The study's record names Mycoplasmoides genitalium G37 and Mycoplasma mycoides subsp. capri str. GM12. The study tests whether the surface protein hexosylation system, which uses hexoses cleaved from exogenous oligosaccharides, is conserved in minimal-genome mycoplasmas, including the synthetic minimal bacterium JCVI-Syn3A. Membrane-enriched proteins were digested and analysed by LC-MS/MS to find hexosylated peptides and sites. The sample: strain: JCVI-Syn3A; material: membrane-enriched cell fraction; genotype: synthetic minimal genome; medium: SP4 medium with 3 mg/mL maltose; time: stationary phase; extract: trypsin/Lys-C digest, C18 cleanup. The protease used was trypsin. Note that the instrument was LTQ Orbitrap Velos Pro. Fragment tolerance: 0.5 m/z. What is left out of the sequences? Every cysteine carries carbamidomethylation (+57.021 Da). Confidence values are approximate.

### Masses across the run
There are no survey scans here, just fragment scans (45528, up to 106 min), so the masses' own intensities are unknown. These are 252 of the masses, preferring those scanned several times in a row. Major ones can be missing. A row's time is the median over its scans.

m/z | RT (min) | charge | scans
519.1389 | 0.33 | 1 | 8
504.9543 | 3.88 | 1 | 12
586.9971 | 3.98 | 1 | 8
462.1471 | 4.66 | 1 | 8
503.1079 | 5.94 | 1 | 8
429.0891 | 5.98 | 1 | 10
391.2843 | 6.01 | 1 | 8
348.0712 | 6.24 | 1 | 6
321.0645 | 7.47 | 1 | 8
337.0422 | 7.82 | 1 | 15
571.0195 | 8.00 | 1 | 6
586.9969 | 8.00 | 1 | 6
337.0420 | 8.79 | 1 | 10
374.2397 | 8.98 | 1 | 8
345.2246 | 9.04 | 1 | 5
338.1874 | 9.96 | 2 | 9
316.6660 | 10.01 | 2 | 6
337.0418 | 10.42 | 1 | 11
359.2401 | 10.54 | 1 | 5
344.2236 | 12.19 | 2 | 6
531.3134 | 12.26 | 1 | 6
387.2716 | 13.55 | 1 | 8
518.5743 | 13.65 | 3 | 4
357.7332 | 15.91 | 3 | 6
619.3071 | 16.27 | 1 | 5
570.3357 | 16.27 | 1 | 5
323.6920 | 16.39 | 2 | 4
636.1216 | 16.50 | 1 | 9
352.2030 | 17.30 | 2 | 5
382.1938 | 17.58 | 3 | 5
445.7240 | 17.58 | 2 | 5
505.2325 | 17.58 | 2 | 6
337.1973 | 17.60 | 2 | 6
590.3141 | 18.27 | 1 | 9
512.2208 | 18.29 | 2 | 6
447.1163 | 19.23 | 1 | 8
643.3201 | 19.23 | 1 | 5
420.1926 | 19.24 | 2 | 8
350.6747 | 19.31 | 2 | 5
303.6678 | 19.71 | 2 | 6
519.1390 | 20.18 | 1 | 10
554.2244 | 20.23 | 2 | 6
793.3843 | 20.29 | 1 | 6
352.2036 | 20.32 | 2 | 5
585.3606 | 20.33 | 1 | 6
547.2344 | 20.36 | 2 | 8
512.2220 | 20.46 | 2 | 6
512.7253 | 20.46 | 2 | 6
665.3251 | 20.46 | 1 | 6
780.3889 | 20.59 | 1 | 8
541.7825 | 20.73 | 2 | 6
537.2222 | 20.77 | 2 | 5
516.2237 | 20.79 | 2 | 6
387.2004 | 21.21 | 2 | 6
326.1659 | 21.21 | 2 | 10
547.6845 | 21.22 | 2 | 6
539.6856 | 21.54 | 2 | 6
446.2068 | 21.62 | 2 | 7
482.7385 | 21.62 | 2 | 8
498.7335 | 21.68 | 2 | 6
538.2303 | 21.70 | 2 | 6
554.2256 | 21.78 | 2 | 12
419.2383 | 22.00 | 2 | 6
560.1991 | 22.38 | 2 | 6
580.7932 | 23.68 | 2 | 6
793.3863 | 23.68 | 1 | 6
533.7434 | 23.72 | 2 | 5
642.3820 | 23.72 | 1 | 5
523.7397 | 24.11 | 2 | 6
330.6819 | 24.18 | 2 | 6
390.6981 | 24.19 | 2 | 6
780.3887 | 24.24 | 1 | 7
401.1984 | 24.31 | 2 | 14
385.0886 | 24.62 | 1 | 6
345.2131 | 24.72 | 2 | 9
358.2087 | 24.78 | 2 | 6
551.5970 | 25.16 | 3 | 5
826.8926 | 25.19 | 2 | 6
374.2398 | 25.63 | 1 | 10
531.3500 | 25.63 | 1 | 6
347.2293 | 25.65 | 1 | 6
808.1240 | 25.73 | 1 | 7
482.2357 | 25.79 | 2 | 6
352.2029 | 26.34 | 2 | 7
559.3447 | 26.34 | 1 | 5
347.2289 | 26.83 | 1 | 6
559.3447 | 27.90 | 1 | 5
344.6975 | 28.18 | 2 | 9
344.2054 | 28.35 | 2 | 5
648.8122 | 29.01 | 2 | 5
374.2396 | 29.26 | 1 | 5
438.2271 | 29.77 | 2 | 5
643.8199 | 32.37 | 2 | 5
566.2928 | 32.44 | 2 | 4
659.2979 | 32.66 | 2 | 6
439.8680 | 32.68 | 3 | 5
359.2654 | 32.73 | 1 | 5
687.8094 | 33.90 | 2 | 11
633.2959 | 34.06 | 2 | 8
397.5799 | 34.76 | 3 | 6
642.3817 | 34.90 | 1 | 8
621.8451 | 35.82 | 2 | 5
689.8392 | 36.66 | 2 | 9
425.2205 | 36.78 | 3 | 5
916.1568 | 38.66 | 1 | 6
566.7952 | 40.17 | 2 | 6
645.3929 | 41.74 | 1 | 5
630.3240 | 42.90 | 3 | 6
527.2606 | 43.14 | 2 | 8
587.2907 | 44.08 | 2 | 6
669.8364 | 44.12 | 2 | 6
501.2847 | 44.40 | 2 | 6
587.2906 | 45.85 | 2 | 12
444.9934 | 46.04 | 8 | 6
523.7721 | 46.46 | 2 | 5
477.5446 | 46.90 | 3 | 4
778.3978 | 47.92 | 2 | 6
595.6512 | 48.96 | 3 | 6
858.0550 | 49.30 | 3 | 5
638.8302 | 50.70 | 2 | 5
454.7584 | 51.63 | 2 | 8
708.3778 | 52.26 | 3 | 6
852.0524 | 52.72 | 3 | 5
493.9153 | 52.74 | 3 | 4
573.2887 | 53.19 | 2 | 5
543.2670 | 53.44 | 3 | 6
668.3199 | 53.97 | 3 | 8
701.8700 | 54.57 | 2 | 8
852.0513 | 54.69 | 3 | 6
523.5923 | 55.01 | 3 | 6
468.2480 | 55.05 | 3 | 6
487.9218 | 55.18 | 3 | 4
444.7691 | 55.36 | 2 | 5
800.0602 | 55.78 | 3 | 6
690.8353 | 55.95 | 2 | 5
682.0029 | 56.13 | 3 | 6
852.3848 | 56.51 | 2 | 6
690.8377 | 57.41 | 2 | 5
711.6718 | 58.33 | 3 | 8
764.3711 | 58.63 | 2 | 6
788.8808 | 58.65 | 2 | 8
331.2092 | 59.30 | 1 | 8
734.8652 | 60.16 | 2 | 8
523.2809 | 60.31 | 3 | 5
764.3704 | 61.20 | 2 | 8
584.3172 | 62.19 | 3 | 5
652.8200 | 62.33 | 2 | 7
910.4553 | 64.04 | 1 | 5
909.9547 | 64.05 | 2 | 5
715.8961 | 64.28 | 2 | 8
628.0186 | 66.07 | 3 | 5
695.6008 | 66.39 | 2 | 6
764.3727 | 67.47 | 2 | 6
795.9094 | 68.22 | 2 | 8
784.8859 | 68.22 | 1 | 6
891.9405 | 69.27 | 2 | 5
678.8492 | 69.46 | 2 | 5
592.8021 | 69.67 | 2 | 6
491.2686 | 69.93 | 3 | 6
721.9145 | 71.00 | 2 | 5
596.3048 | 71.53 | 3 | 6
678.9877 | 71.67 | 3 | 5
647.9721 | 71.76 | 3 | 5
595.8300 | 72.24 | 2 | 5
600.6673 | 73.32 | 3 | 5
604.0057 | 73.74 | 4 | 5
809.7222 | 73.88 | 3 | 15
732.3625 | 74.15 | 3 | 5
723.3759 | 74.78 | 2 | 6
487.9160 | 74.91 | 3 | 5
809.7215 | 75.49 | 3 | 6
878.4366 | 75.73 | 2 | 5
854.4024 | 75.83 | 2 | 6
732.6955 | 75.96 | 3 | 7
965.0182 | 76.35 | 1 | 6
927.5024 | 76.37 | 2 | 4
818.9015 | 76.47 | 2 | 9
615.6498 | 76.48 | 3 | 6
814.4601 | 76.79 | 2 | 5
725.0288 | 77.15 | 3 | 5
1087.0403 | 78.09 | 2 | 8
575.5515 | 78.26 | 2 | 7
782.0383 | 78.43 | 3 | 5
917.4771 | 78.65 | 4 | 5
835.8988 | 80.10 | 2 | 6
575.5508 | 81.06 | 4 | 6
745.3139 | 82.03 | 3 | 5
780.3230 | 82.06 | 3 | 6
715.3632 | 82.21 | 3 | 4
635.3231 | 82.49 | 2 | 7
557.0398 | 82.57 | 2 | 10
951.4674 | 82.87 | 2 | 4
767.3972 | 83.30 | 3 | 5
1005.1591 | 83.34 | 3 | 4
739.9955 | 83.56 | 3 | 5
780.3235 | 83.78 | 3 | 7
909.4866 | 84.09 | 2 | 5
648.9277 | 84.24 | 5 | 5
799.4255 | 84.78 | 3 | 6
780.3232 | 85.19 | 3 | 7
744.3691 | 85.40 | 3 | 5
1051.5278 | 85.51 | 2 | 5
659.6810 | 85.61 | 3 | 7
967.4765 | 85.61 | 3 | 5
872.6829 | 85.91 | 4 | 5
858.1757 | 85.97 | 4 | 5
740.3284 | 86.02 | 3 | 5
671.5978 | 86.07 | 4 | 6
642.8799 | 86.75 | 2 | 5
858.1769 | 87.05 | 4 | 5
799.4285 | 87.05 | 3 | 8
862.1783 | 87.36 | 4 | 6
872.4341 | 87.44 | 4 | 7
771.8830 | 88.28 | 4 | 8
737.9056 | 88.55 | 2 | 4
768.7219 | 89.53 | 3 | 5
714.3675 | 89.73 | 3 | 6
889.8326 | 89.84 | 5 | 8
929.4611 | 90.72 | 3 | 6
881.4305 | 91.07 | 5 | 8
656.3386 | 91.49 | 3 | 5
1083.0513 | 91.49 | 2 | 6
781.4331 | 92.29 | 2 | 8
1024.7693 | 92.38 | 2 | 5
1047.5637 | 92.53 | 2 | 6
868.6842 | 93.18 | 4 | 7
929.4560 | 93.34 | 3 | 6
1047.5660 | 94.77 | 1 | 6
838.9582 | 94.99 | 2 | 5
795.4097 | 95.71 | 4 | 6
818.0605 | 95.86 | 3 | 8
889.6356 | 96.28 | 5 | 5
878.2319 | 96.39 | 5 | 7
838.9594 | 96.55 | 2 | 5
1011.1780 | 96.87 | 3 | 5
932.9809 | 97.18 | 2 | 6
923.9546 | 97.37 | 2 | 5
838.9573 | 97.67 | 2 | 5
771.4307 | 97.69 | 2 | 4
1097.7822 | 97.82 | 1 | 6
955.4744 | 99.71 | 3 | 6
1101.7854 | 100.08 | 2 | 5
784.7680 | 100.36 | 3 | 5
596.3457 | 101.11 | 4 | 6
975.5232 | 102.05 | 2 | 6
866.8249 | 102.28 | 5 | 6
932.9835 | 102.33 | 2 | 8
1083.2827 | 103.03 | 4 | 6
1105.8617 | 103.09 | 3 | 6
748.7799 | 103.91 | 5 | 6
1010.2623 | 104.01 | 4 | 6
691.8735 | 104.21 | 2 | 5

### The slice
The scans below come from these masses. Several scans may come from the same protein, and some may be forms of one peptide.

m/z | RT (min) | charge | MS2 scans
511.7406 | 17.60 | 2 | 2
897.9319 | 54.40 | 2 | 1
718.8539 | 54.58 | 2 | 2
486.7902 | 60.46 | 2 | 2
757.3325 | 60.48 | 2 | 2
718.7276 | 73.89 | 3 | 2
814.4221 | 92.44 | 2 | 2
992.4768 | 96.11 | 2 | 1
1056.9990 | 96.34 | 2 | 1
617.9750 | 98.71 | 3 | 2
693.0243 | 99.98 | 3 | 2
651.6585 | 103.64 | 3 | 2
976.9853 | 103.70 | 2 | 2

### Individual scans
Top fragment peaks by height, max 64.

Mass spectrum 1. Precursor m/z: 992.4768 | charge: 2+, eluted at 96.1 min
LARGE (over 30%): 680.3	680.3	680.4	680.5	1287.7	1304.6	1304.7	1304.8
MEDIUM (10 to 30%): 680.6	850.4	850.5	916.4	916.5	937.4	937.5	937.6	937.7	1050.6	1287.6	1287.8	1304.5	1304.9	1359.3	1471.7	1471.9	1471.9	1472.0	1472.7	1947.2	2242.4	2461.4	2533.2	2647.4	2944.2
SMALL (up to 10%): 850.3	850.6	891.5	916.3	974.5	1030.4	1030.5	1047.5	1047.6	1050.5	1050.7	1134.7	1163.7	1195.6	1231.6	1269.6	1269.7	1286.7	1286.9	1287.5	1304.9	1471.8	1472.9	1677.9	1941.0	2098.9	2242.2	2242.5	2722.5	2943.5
Annotated peaks:
- 680.4: y5
- 850.4: y7
- 916.4: b8-H2O
- 937.6: y8
- 1030.5: b9-NH3
- 1047.5: b9
- 1050.6: y9
- 1134.7: b10
- 1286.9: b12-H2O
- 1287.7: b12-NH3
- 1304.7: b12
- 1677.9: b15
Proposed peptide: ENFDSNNLLSGIPYICK (90%)
Source protein: Amidase family protein (TS59_0837, A0AAE2EI44, Mycoplasma mycoides)

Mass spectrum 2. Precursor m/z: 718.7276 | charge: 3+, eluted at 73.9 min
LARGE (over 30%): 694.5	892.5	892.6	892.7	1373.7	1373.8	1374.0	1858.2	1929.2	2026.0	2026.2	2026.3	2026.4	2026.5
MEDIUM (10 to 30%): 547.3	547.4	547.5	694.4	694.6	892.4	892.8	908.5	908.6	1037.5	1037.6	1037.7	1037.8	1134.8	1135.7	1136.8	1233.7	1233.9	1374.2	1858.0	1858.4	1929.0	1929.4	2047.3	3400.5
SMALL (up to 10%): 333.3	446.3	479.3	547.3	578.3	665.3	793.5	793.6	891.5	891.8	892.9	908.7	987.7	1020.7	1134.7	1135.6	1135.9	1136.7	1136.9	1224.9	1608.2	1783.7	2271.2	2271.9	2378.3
Annotated peaks:
- 547.4: b5
- 694.5: y6
- 892.6: y8
- 987.7: b10
- 1020.7: y9
- 1134.8: b11
- 1135.6: b11 iso1
- 1224.9: y11
- 1608.2: y15
- 1858.2: y17
- 1929.2: y18
- 2026.2: y19
Proposed peptide: KPASYNGIVGFKPTYGVISR (90%)
Source protein: Amidase family protein (TS59_0837, A0AAE2EI44, Mycoplasma mycoides)

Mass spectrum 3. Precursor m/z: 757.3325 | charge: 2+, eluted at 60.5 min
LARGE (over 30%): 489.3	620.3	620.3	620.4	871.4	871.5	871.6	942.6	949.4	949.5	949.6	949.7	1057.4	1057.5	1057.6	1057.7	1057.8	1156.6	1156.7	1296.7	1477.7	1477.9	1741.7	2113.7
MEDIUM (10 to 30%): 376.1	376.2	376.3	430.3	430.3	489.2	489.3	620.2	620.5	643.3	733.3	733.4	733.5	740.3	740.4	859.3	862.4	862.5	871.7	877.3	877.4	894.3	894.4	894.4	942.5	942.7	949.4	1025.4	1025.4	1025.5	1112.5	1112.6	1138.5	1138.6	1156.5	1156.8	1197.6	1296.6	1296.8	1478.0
Annotated peaks:
- 376.2: y3
- 489.3: y4
- 620.3: y5
- 733.4: y6
- 862.4: y7
- 877.3: b8-NH3
- 894.4: b8
- 949.6: y8
- 1025.4: b9
- 1112.5: y9
- 1138.5: b10
Proposed peptide: DGNDYSEIMINSR (90%)
Source protein: Amidase family protein (TS59_0837, A0AAE2EI44, Mycoplasma mycoides)

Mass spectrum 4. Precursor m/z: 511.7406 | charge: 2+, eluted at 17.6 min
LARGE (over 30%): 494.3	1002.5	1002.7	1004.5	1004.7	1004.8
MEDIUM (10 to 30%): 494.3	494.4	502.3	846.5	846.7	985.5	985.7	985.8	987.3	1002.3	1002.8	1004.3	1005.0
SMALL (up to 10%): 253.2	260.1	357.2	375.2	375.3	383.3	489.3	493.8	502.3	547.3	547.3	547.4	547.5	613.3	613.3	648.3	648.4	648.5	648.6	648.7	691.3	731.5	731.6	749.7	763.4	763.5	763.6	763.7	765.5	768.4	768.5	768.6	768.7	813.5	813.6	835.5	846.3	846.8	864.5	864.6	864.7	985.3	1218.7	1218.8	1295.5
Annotated peaks:
- 547.4: y5
- 763.5: y7
- 846.5: y8-H2O
- 864.5: y8
Proposed peptide: TGTDTGDSIR (65%)
Source protein: Amidase family protein (TS59_0837, A0AAE2EI44, Mycoplasma mycoides), if the peptide is right

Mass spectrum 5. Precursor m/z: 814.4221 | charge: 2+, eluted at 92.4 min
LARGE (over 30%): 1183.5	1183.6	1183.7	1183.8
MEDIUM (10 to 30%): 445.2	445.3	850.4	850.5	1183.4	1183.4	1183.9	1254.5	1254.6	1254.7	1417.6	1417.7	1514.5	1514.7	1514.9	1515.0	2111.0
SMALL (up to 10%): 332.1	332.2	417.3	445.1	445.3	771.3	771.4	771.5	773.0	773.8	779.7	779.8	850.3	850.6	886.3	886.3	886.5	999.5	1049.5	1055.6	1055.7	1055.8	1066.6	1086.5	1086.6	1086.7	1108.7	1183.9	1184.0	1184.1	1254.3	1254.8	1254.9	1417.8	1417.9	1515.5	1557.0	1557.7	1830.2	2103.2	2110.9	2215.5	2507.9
Annotated peaks:
- 417.3: a4
- 445.3: b4
- 771.5: y7
- 886.3: y8
- 999.5: y9
- 1183.7: y11
- 1254.5: y12
- 1417.7: y13
- 1514.9: y14
Proposed peptide: LPYAPSLDTAGFFTK (99%)
Source protein: Amidase family protein (TS59_0837, A0AAE2EI44, Mycoplasma mycoides)

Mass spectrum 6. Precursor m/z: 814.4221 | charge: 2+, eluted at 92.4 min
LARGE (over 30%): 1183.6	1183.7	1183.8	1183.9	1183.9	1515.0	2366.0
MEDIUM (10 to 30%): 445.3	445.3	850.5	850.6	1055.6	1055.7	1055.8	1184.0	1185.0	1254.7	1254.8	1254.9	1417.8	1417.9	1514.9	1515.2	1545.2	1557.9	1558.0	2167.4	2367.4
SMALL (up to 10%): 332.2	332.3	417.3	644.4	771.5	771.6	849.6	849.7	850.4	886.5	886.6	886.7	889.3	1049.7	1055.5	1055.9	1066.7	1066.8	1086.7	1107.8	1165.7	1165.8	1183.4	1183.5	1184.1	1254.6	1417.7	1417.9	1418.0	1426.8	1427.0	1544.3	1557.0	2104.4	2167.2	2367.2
Same precursor as scan 5 and at about the same time. The peaks in common include scan 5's b4, y7, y8, y11, y12, y13 and y14.
Annotated peaks:
- 417.3: a4
- 445.3: b4
- 771.6: y7
- 886.6: y8
- 1165.7: y11-H2O
- 1183.9: y11
- 1254.7: y12
- 1417.9: y13
- 1515.0: y14
Proposed peptide: LPYAPSLDTAGFFTK (85%)
Source protein: Amidase family protein (TS59_0837, A0AAE2EI44, Mycoplasma mycoides)

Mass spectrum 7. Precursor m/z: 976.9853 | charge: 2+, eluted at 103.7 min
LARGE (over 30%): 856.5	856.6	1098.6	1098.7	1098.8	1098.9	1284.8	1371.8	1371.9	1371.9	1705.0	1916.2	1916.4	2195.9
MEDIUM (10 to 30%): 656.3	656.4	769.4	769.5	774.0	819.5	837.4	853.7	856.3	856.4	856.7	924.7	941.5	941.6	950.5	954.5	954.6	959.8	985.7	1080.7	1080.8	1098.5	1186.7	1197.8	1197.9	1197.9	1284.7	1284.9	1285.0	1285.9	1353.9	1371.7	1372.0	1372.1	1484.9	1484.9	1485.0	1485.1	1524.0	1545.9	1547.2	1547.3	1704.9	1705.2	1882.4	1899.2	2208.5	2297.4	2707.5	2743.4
Annotated peaks:
- 656.3: y5
- 769.5: y6
- 837.4: b8-H2O
- 856.5: y7
- 950.5: b9-H2O
- 985.7: y8
- 1098.7: y9
- 1197.8: y10
- 1284.8: y11
- 1353.9: y12-H2O
- 1371.9: y12
- 1484.9: y13
- 1705.0: y15
Proposed peptide: TFGYISSVIESLDQEHK (90%)
Source protein: Amidase family protein (TS59_0837, A0AAE2EI44, Mycoplasma mycoides)

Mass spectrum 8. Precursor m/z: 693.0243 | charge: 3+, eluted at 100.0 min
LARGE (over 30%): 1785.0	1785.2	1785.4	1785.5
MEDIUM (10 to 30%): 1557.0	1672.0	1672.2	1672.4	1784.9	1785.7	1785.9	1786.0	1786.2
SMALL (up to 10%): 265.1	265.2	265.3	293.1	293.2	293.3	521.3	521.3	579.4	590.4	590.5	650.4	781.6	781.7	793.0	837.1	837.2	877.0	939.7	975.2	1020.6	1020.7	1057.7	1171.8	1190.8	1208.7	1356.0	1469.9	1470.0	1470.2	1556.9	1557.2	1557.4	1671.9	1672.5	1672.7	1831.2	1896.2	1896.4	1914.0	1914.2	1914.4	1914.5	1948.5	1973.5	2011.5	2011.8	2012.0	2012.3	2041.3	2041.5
Annotated peaks:
- 265.2: a2
- 293.2: b2
- 521.3: b4
- 781.7: y7
- 1020.6: b9
- 1057.7: y9
- 1171.8: y10
- 1356.0: y12
- 1470.0: y13
- 1557.0: y14
- 1672.2: y15
- 1785.4: y16
- 1914.4: y17
Proposed peptide: YELDSNAINYLAEIHALK (90%)
Source protein: Amidase family protein (TS59_0837, A0AAE2EI44, Mycoplasma mycoides)

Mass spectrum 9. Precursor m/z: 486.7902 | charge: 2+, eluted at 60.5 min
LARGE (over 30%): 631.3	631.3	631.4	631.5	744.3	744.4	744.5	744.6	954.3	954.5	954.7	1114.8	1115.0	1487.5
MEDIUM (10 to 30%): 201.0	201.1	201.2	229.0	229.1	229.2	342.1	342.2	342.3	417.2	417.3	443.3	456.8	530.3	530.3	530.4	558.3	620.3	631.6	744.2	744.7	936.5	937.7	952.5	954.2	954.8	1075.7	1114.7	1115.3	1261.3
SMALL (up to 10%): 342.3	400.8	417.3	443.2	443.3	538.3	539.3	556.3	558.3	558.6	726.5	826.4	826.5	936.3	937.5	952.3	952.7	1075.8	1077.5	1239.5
Annotated peaks:
- 201.0: a2 or y2-NH3
- 229.1: b2
- 342.2: b3
- 417.3: y4
- 443.3: b4
- 530.3: y5
- 538.3: b5-H2O
- 556.3: b5
- 631.3: y6
- 726.5: y7-H2O
- 744.5: y7
- 826.5: b8
Proposed peptide: DLLTLQAAK (99%)
Source protein: Amidase family protein (TS59_0837, A0AAE2EI44, Mycoplasma mycoides)

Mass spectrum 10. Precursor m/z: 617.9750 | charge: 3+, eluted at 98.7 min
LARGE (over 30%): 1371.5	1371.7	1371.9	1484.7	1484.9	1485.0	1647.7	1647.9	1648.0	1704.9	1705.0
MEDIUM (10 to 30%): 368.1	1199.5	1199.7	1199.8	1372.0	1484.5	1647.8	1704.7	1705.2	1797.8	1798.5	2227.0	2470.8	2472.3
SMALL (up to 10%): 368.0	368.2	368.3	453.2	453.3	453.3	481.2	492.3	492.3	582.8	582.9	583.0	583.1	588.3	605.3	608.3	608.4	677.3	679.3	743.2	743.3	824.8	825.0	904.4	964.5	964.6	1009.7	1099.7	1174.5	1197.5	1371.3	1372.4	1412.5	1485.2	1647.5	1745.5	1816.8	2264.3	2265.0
Annotated peaks: nothing assigned
Proposed peptide: not identified

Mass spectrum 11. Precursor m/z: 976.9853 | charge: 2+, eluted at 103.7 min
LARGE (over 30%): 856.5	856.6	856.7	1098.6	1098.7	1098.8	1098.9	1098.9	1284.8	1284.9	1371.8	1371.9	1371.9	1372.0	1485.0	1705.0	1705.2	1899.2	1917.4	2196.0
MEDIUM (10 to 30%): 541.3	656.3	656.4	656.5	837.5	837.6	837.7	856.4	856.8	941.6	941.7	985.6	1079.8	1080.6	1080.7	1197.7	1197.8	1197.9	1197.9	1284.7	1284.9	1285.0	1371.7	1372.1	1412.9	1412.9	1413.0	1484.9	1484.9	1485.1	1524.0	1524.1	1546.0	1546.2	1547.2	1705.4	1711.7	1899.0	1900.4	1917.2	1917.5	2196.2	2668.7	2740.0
The same precursor as scan 7 and at about the same time. Recurring here: that scan's y7, y8, y9, y10, y11, y12, y13 and y15.
Annotated peaks:
- 541.3: y4
- 656.4: y5
- 837.6: b8-H2O
- 856.6: y7
- 985.6: y8
- 1079.8: b10-H2O
- 1080.7: y9-H2O
- 1098.8: y9
- 1197.9: y10
- 1284.9: y11
- 1371.9: y12
- 1412.9: b13
- 1485.0: y13
- 1524.0: b14-NH3
- 1705.2: y15
Proposed peptide: TFGYISSVIESLDQEHK (90%)
Source protein: Amidase family protein (TS59_0837, A0AAE2EI44, Mycoplasma mycoides)

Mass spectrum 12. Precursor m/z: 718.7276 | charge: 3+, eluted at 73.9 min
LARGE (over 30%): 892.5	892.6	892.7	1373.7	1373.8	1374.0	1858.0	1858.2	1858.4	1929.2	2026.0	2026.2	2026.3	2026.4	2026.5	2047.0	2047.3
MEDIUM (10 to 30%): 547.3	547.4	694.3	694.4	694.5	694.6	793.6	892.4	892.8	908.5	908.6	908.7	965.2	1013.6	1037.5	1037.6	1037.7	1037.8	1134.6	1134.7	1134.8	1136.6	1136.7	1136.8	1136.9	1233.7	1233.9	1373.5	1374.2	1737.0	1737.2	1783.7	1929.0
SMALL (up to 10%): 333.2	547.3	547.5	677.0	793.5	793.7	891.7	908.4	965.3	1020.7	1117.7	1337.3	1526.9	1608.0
The same precursor as scan 2 and at about the same time. The peaks in common include scan 2's b11, y6, y8, y9, y15, y17, y18 and y19.
Annotated peaks:
- 547.4: b5
- 694.4: y6
- 892.6: y8
- 965.2: y18++
- 1013.6: y19++
- 1020.7: y9
- 1117.7: b11-NH3
- 1134.7: b11
- 1608.0: y15
- 1858.2: y17
- 1929.2: y18
- 2026.4: y19
Proposed peptide: KPASYNGIVGFKPTYGVISR (90%)
Source protein: Amidase family protein (TS59_0837, A0AAE2EI44, Mycoplasma mycoides)

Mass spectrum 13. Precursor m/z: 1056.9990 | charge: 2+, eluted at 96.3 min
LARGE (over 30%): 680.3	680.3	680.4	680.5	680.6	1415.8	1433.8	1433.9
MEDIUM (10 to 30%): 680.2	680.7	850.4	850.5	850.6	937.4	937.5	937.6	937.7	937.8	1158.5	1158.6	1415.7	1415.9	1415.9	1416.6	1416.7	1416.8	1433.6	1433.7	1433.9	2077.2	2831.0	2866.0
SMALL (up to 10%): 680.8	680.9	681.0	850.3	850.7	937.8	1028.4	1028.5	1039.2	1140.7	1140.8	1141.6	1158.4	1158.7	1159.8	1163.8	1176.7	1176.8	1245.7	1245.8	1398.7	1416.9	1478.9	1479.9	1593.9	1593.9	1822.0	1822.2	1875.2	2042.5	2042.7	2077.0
Against scan 1, the neutral mass is about 129.04 Da heavier. The peaks in common include scan 1's y5, y7 and y8. Moved by the same mass: that scan's b9 to 1176.8 (b10 here), b12 to 1433.9 (b13 here).
Annotated peaks:
- 680.4: y5
- 850.5: y7
- 937.6: y8
- 1158.6: b10-H2O
- 1163.8: y10
- 1176.8: b10
- 1245.8: b11-H2O
- 1415.8: b13-H2O
- 1433.9: b13
- 1478.9: y13
- 1593.9: y14
Proposed peptide: EENFDSNNLLSGIPYICK (90%)
Source protein: Amidase family protein (TS59_0837, A0AAE2EI44, Mycoplasma mycoides)

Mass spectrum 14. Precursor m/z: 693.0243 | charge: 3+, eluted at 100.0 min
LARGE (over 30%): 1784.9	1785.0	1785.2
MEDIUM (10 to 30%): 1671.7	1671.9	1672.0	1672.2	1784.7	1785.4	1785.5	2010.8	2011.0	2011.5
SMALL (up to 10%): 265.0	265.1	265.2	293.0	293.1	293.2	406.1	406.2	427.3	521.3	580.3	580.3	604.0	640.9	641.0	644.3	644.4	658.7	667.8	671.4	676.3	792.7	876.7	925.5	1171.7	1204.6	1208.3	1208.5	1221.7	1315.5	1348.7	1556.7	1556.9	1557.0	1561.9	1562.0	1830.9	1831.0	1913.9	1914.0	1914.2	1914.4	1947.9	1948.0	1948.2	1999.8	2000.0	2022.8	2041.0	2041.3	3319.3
The same precursor as scan 8 and at about the same time. Recurring here: scan 8's b2, b4, y10, y14, y15, y16 and y17.
Annotated peaks:
- 265.1: a2
- 293.1: b2
- 406.2: b3
- 521.3: b4
- 876.7: y8-H2O
- 1171.7: y10
- 1556.9: y14
- 1671.9: y15
- 1785.0: y16
- 1914.2: y17
Proposed peptide: YELDSNAINYLAEIHALK (90%)
Source protein: Amidase family protein (TS59_0837, A0AAE2EI44, Mycoplasma mycoides)

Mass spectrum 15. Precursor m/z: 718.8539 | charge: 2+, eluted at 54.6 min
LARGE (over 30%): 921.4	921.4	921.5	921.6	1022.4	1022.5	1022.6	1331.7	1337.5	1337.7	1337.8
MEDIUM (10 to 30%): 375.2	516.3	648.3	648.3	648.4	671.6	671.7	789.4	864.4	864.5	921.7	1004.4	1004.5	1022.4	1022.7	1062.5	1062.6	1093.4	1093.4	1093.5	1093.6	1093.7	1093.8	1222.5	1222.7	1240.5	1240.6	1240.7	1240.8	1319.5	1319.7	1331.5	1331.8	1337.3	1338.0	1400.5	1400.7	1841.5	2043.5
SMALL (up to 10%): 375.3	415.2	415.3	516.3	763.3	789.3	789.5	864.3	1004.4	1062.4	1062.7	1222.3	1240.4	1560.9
Annotated peaks:
- 375.2: y3
- 415.2: b4
- 516.3: b5
- 648.3: y6
- 763.3: y7
- 789.4: b8
- 864.4: y8
- 921.5: y9
- 1004.5: y10-H2O
- 1022.5: y10
- 1062.5: b11
- 1093.6: y11
- 1222.7: y12-H2O
- 1240.7: y12
- 1319.7: y13-H2O
- 1337.7: y13
Proposed peptide: VPFATGTDTGDSIR (99%)
Source protein: Amidase family protein (TS59_0837, A0AAE2EI44, Mycoplasma mycoides)

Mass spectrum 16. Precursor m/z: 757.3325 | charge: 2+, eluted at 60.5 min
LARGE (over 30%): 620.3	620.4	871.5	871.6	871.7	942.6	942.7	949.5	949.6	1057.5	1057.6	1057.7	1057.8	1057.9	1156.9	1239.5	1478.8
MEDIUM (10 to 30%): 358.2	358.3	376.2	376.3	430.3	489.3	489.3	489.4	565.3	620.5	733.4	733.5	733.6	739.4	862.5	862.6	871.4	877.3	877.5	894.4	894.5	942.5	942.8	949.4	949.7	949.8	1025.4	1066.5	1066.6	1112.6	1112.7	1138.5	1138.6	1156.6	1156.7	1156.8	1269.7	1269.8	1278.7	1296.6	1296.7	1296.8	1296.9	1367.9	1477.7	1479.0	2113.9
Same precursor as scan 3 and at about the same time. Recurring here: that scan's b10, y3, y4, y5, y6, y7, y8 and y9.
Annotated peaks:
- 358.2: y3-H2O or y6-H2O++
- 376.3: y3
- 489.3: y4
- 565.3: b5
- 620.4: y5
- 733.5: y6
- 862.6: y7
- 877.5: b8-NH3
- 894.5: b8
- 949.5: y8
- 1025.4: b9
- 1112.7: y9
- 1138.6: b10
Proposed peptide: DGNDYSEIMINSR (90%)
Source protein: Amidase family protein (TS59_0837, A0AAE2EI44, Mycoplasma mycoides)

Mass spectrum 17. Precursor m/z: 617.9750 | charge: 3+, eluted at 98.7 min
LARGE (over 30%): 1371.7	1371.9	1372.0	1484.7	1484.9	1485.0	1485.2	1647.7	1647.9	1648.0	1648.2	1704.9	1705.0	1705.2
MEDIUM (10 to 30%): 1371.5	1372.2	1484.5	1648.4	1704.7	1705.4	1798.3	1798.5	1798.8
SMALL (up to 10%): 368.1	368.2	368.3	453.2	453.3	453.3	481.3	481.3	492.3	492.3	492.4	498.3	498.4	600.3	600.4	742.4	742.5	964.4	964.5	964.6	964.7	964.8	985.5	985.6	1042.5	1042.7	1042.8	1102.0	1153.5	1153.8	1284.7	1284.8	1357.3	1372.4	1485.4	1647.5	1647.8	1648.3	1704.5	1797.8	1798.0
Annotated peaks: nothing assigned
Proposed peptide: no peptide assigned

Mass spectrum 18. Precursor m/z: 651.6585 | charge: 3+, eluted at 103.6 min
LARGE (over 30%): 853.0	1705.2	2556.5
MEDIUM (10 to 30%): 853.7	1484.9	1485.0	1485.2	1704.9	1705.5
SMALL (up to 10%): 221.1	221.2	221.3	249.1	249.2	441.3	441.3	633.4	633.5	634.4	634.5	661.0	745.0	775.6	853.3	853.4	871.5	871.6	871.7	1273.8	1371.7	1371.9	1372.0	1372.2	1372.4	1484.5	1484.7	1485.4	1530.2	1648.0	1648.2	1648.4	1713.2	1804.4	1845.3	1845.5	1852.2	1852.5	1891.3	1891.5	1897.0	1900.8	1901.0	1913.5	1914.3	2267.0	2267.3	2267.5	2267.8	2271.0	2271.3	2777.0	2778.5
Same neutral mass as scan 7, in a different charge state and at about the same time. Shared peaks include scan 7's y12, y13 and y15.
Annotated peaks:
- 221.2: a2
- 853.0: y15++
- 1372.0: y12
- 1485.0: y13
- 1648.2: y14
- 1705.2: y15
- 1852.2: y16
Proposed peptide: TFGYISSVIESLDQEHK (90%)
Source protein: Amidase family protein (TS59_0837, A0AAE2EI44, Mycoplasma mycoides)

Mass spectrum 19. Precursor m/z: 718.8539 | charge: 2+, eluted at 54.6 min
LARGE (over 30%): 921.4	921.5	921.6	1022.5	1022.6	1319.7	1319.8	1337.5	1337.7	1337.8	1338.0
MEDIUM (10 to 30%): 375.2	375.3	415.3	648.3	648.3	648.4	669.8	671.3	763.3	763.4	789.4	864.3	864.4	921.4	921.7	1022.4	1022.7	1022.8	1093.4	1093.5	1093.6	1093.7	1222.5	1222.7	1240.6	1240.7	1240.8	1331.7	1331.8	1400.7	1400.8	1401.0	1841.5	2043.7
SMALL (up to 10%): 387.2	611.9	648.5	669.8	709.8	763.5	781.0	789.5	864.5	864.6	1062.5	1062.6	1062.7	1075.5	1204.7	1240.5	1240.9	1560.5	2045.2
Same precursor as scan 15 and at about the same time. Recurring here: that scan's y6, y7, y8, y9, y10, y11, y12 and y13.
Annotated peaks:
- 375.3: y3
- 415.3: b4
- 648.3: y6
- 669.8: y13++
- 709.8: precursor-H2O++
- 763.4: y7
- 789.4: b8
- 864.4: y8
- 921.5: y9
- 1022.5: y10
- 1062.7: b11
- 1075.5: y11-H2O
- 1093.5: y11
- 1222.7: y12-H2O
- 1240.7: y12
- 1337.7: y13
Proposed peptide: VPFATGTDTGDSIR (99%)
Source protein: Amidase family protein (TS59_0837, A0AAE2EI44, Mycoplasma mycoides)

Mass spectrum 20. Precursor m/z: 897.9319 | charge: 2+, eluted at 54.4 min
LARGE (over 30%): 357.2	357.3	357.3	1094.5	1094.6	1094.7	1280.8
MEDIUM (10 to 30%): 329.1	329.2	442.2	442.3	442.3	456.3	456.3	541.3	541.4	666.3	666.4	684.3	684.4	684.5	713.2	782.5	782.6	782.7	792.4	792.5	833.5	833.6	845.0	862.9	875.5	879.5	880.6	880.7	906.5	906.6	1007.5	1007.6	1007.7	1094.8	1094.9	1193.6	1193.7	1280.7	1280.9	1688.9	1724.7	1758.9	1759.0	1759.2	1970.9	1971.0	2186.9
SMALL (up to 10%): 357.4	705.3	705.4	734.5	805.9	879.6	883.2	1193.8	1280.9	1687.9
Annotated peaks:
- 684.3: b7-NH3
- 705.4: y6
- 792.5: y7
- 805.9: y15++
- 906.5: y8
- 1007.6: y9
- 1094.6: y10
- 1193.7: y11
- 1280.8: y12
Proposed peptide: IANSESVSTNSCLDGIK (90%)
Source protein: Amidase family protein (TS59_0837, A0AAE2EI44, Mycoplasma mycoides)

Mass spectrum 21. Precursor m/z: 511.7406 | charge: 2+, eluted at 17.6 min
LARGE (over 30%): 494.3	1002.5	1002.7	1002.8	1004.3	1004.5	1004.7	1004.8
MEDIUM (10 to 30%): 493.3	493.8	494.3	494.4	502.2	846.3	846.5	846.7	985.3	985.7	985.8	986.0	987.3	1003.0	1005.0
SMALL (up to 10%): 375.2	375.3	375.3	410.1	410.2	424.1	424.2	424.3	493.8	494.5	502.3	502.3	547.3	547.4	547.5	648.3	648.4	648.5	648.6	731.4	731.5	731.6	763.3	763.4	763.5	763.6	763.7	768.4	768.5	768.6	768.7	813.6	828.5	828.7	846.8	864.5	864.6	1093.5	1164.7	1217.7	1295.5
Against scan 15, the neutral mass is about 414.23 Da lighter. The peaks in common include scan 15's y6, y7 and y8.
Annotated peaks:
- 547.4: y5
- 648.4: y6
- 763.5: y7
- 846.5: y8-H2O
- 864.6: y8
Proposed peptide: TGTDTGDSIR (60%)
Source protein: Amidase family protein (TS59_0837, A0AAE2EI44, Mycoplasma mycoides), if the peptide is right

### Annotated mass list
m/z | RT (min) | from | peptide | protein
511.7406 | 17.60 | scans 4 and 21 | TGTDTGDSIR (uncertain) | Amidase family protein (A0AAE2EI44), if the peptide is right
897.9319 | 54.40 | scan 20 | IANSESVSTNSCLDGIK | Amidase family protein (A0AAE2EI44)
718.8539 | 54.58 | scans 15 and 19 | VPFATGTDTGDSIR | Amidase family protein (A0AAE2EI44)
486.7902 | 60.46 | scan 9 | DLLTLQAAK | Amidase family protein (A0AAE2EI44)
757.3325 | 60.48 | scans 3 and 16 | DGNDYSEIMINSR | Amidase family protein (A0AAE2EI44)
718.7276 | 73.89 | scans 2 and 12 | KPASYNGIVGFKPTYGVISR | Amidase family protein (A0AAE2EI44)
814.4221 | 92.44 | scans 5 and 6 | LPYAPSLDTAGFFTK | Amidase family protein (A0AAE2EI44)
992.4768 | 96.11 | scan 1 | ENFDSNNLLSGIPYICK | Amidase family protein (A0AAE2EI44)
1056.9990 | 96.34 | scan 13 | EENFDSNNLLSGIPYICK | Amidase family protein (A0AAE2EI44)
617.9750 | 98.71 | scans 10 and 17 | unknown | -
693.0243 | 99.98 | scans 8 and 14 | YELDSNAINYLAEIHALK | Amidase family protein (A0AAE2EI44)
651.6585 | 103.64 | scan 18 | TFGYISSVIESLDQEHK | Amidase family protein (A0AAE2EI44)
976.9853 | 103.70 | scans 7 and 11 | TFGYISSVIESLDQEHK | Amidase family protein (A0AAE2EI44)

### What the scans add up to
- Scans 1, 2, 3, 5, 6, 7, 8, 9, 11, 12, 13, 14, 15, 16, 18, 19 and 20: 10 peptides of Amidase family protein (TS59_0837, A0AAE2EI44, Mycoplasma mycoides). These scans cover residues 36-53, 59-76, 164-197, 201-215, 257-273, 310-326, 332-344 and 462-470 of its 485 residues. Scans 4 and 21 may belong here too.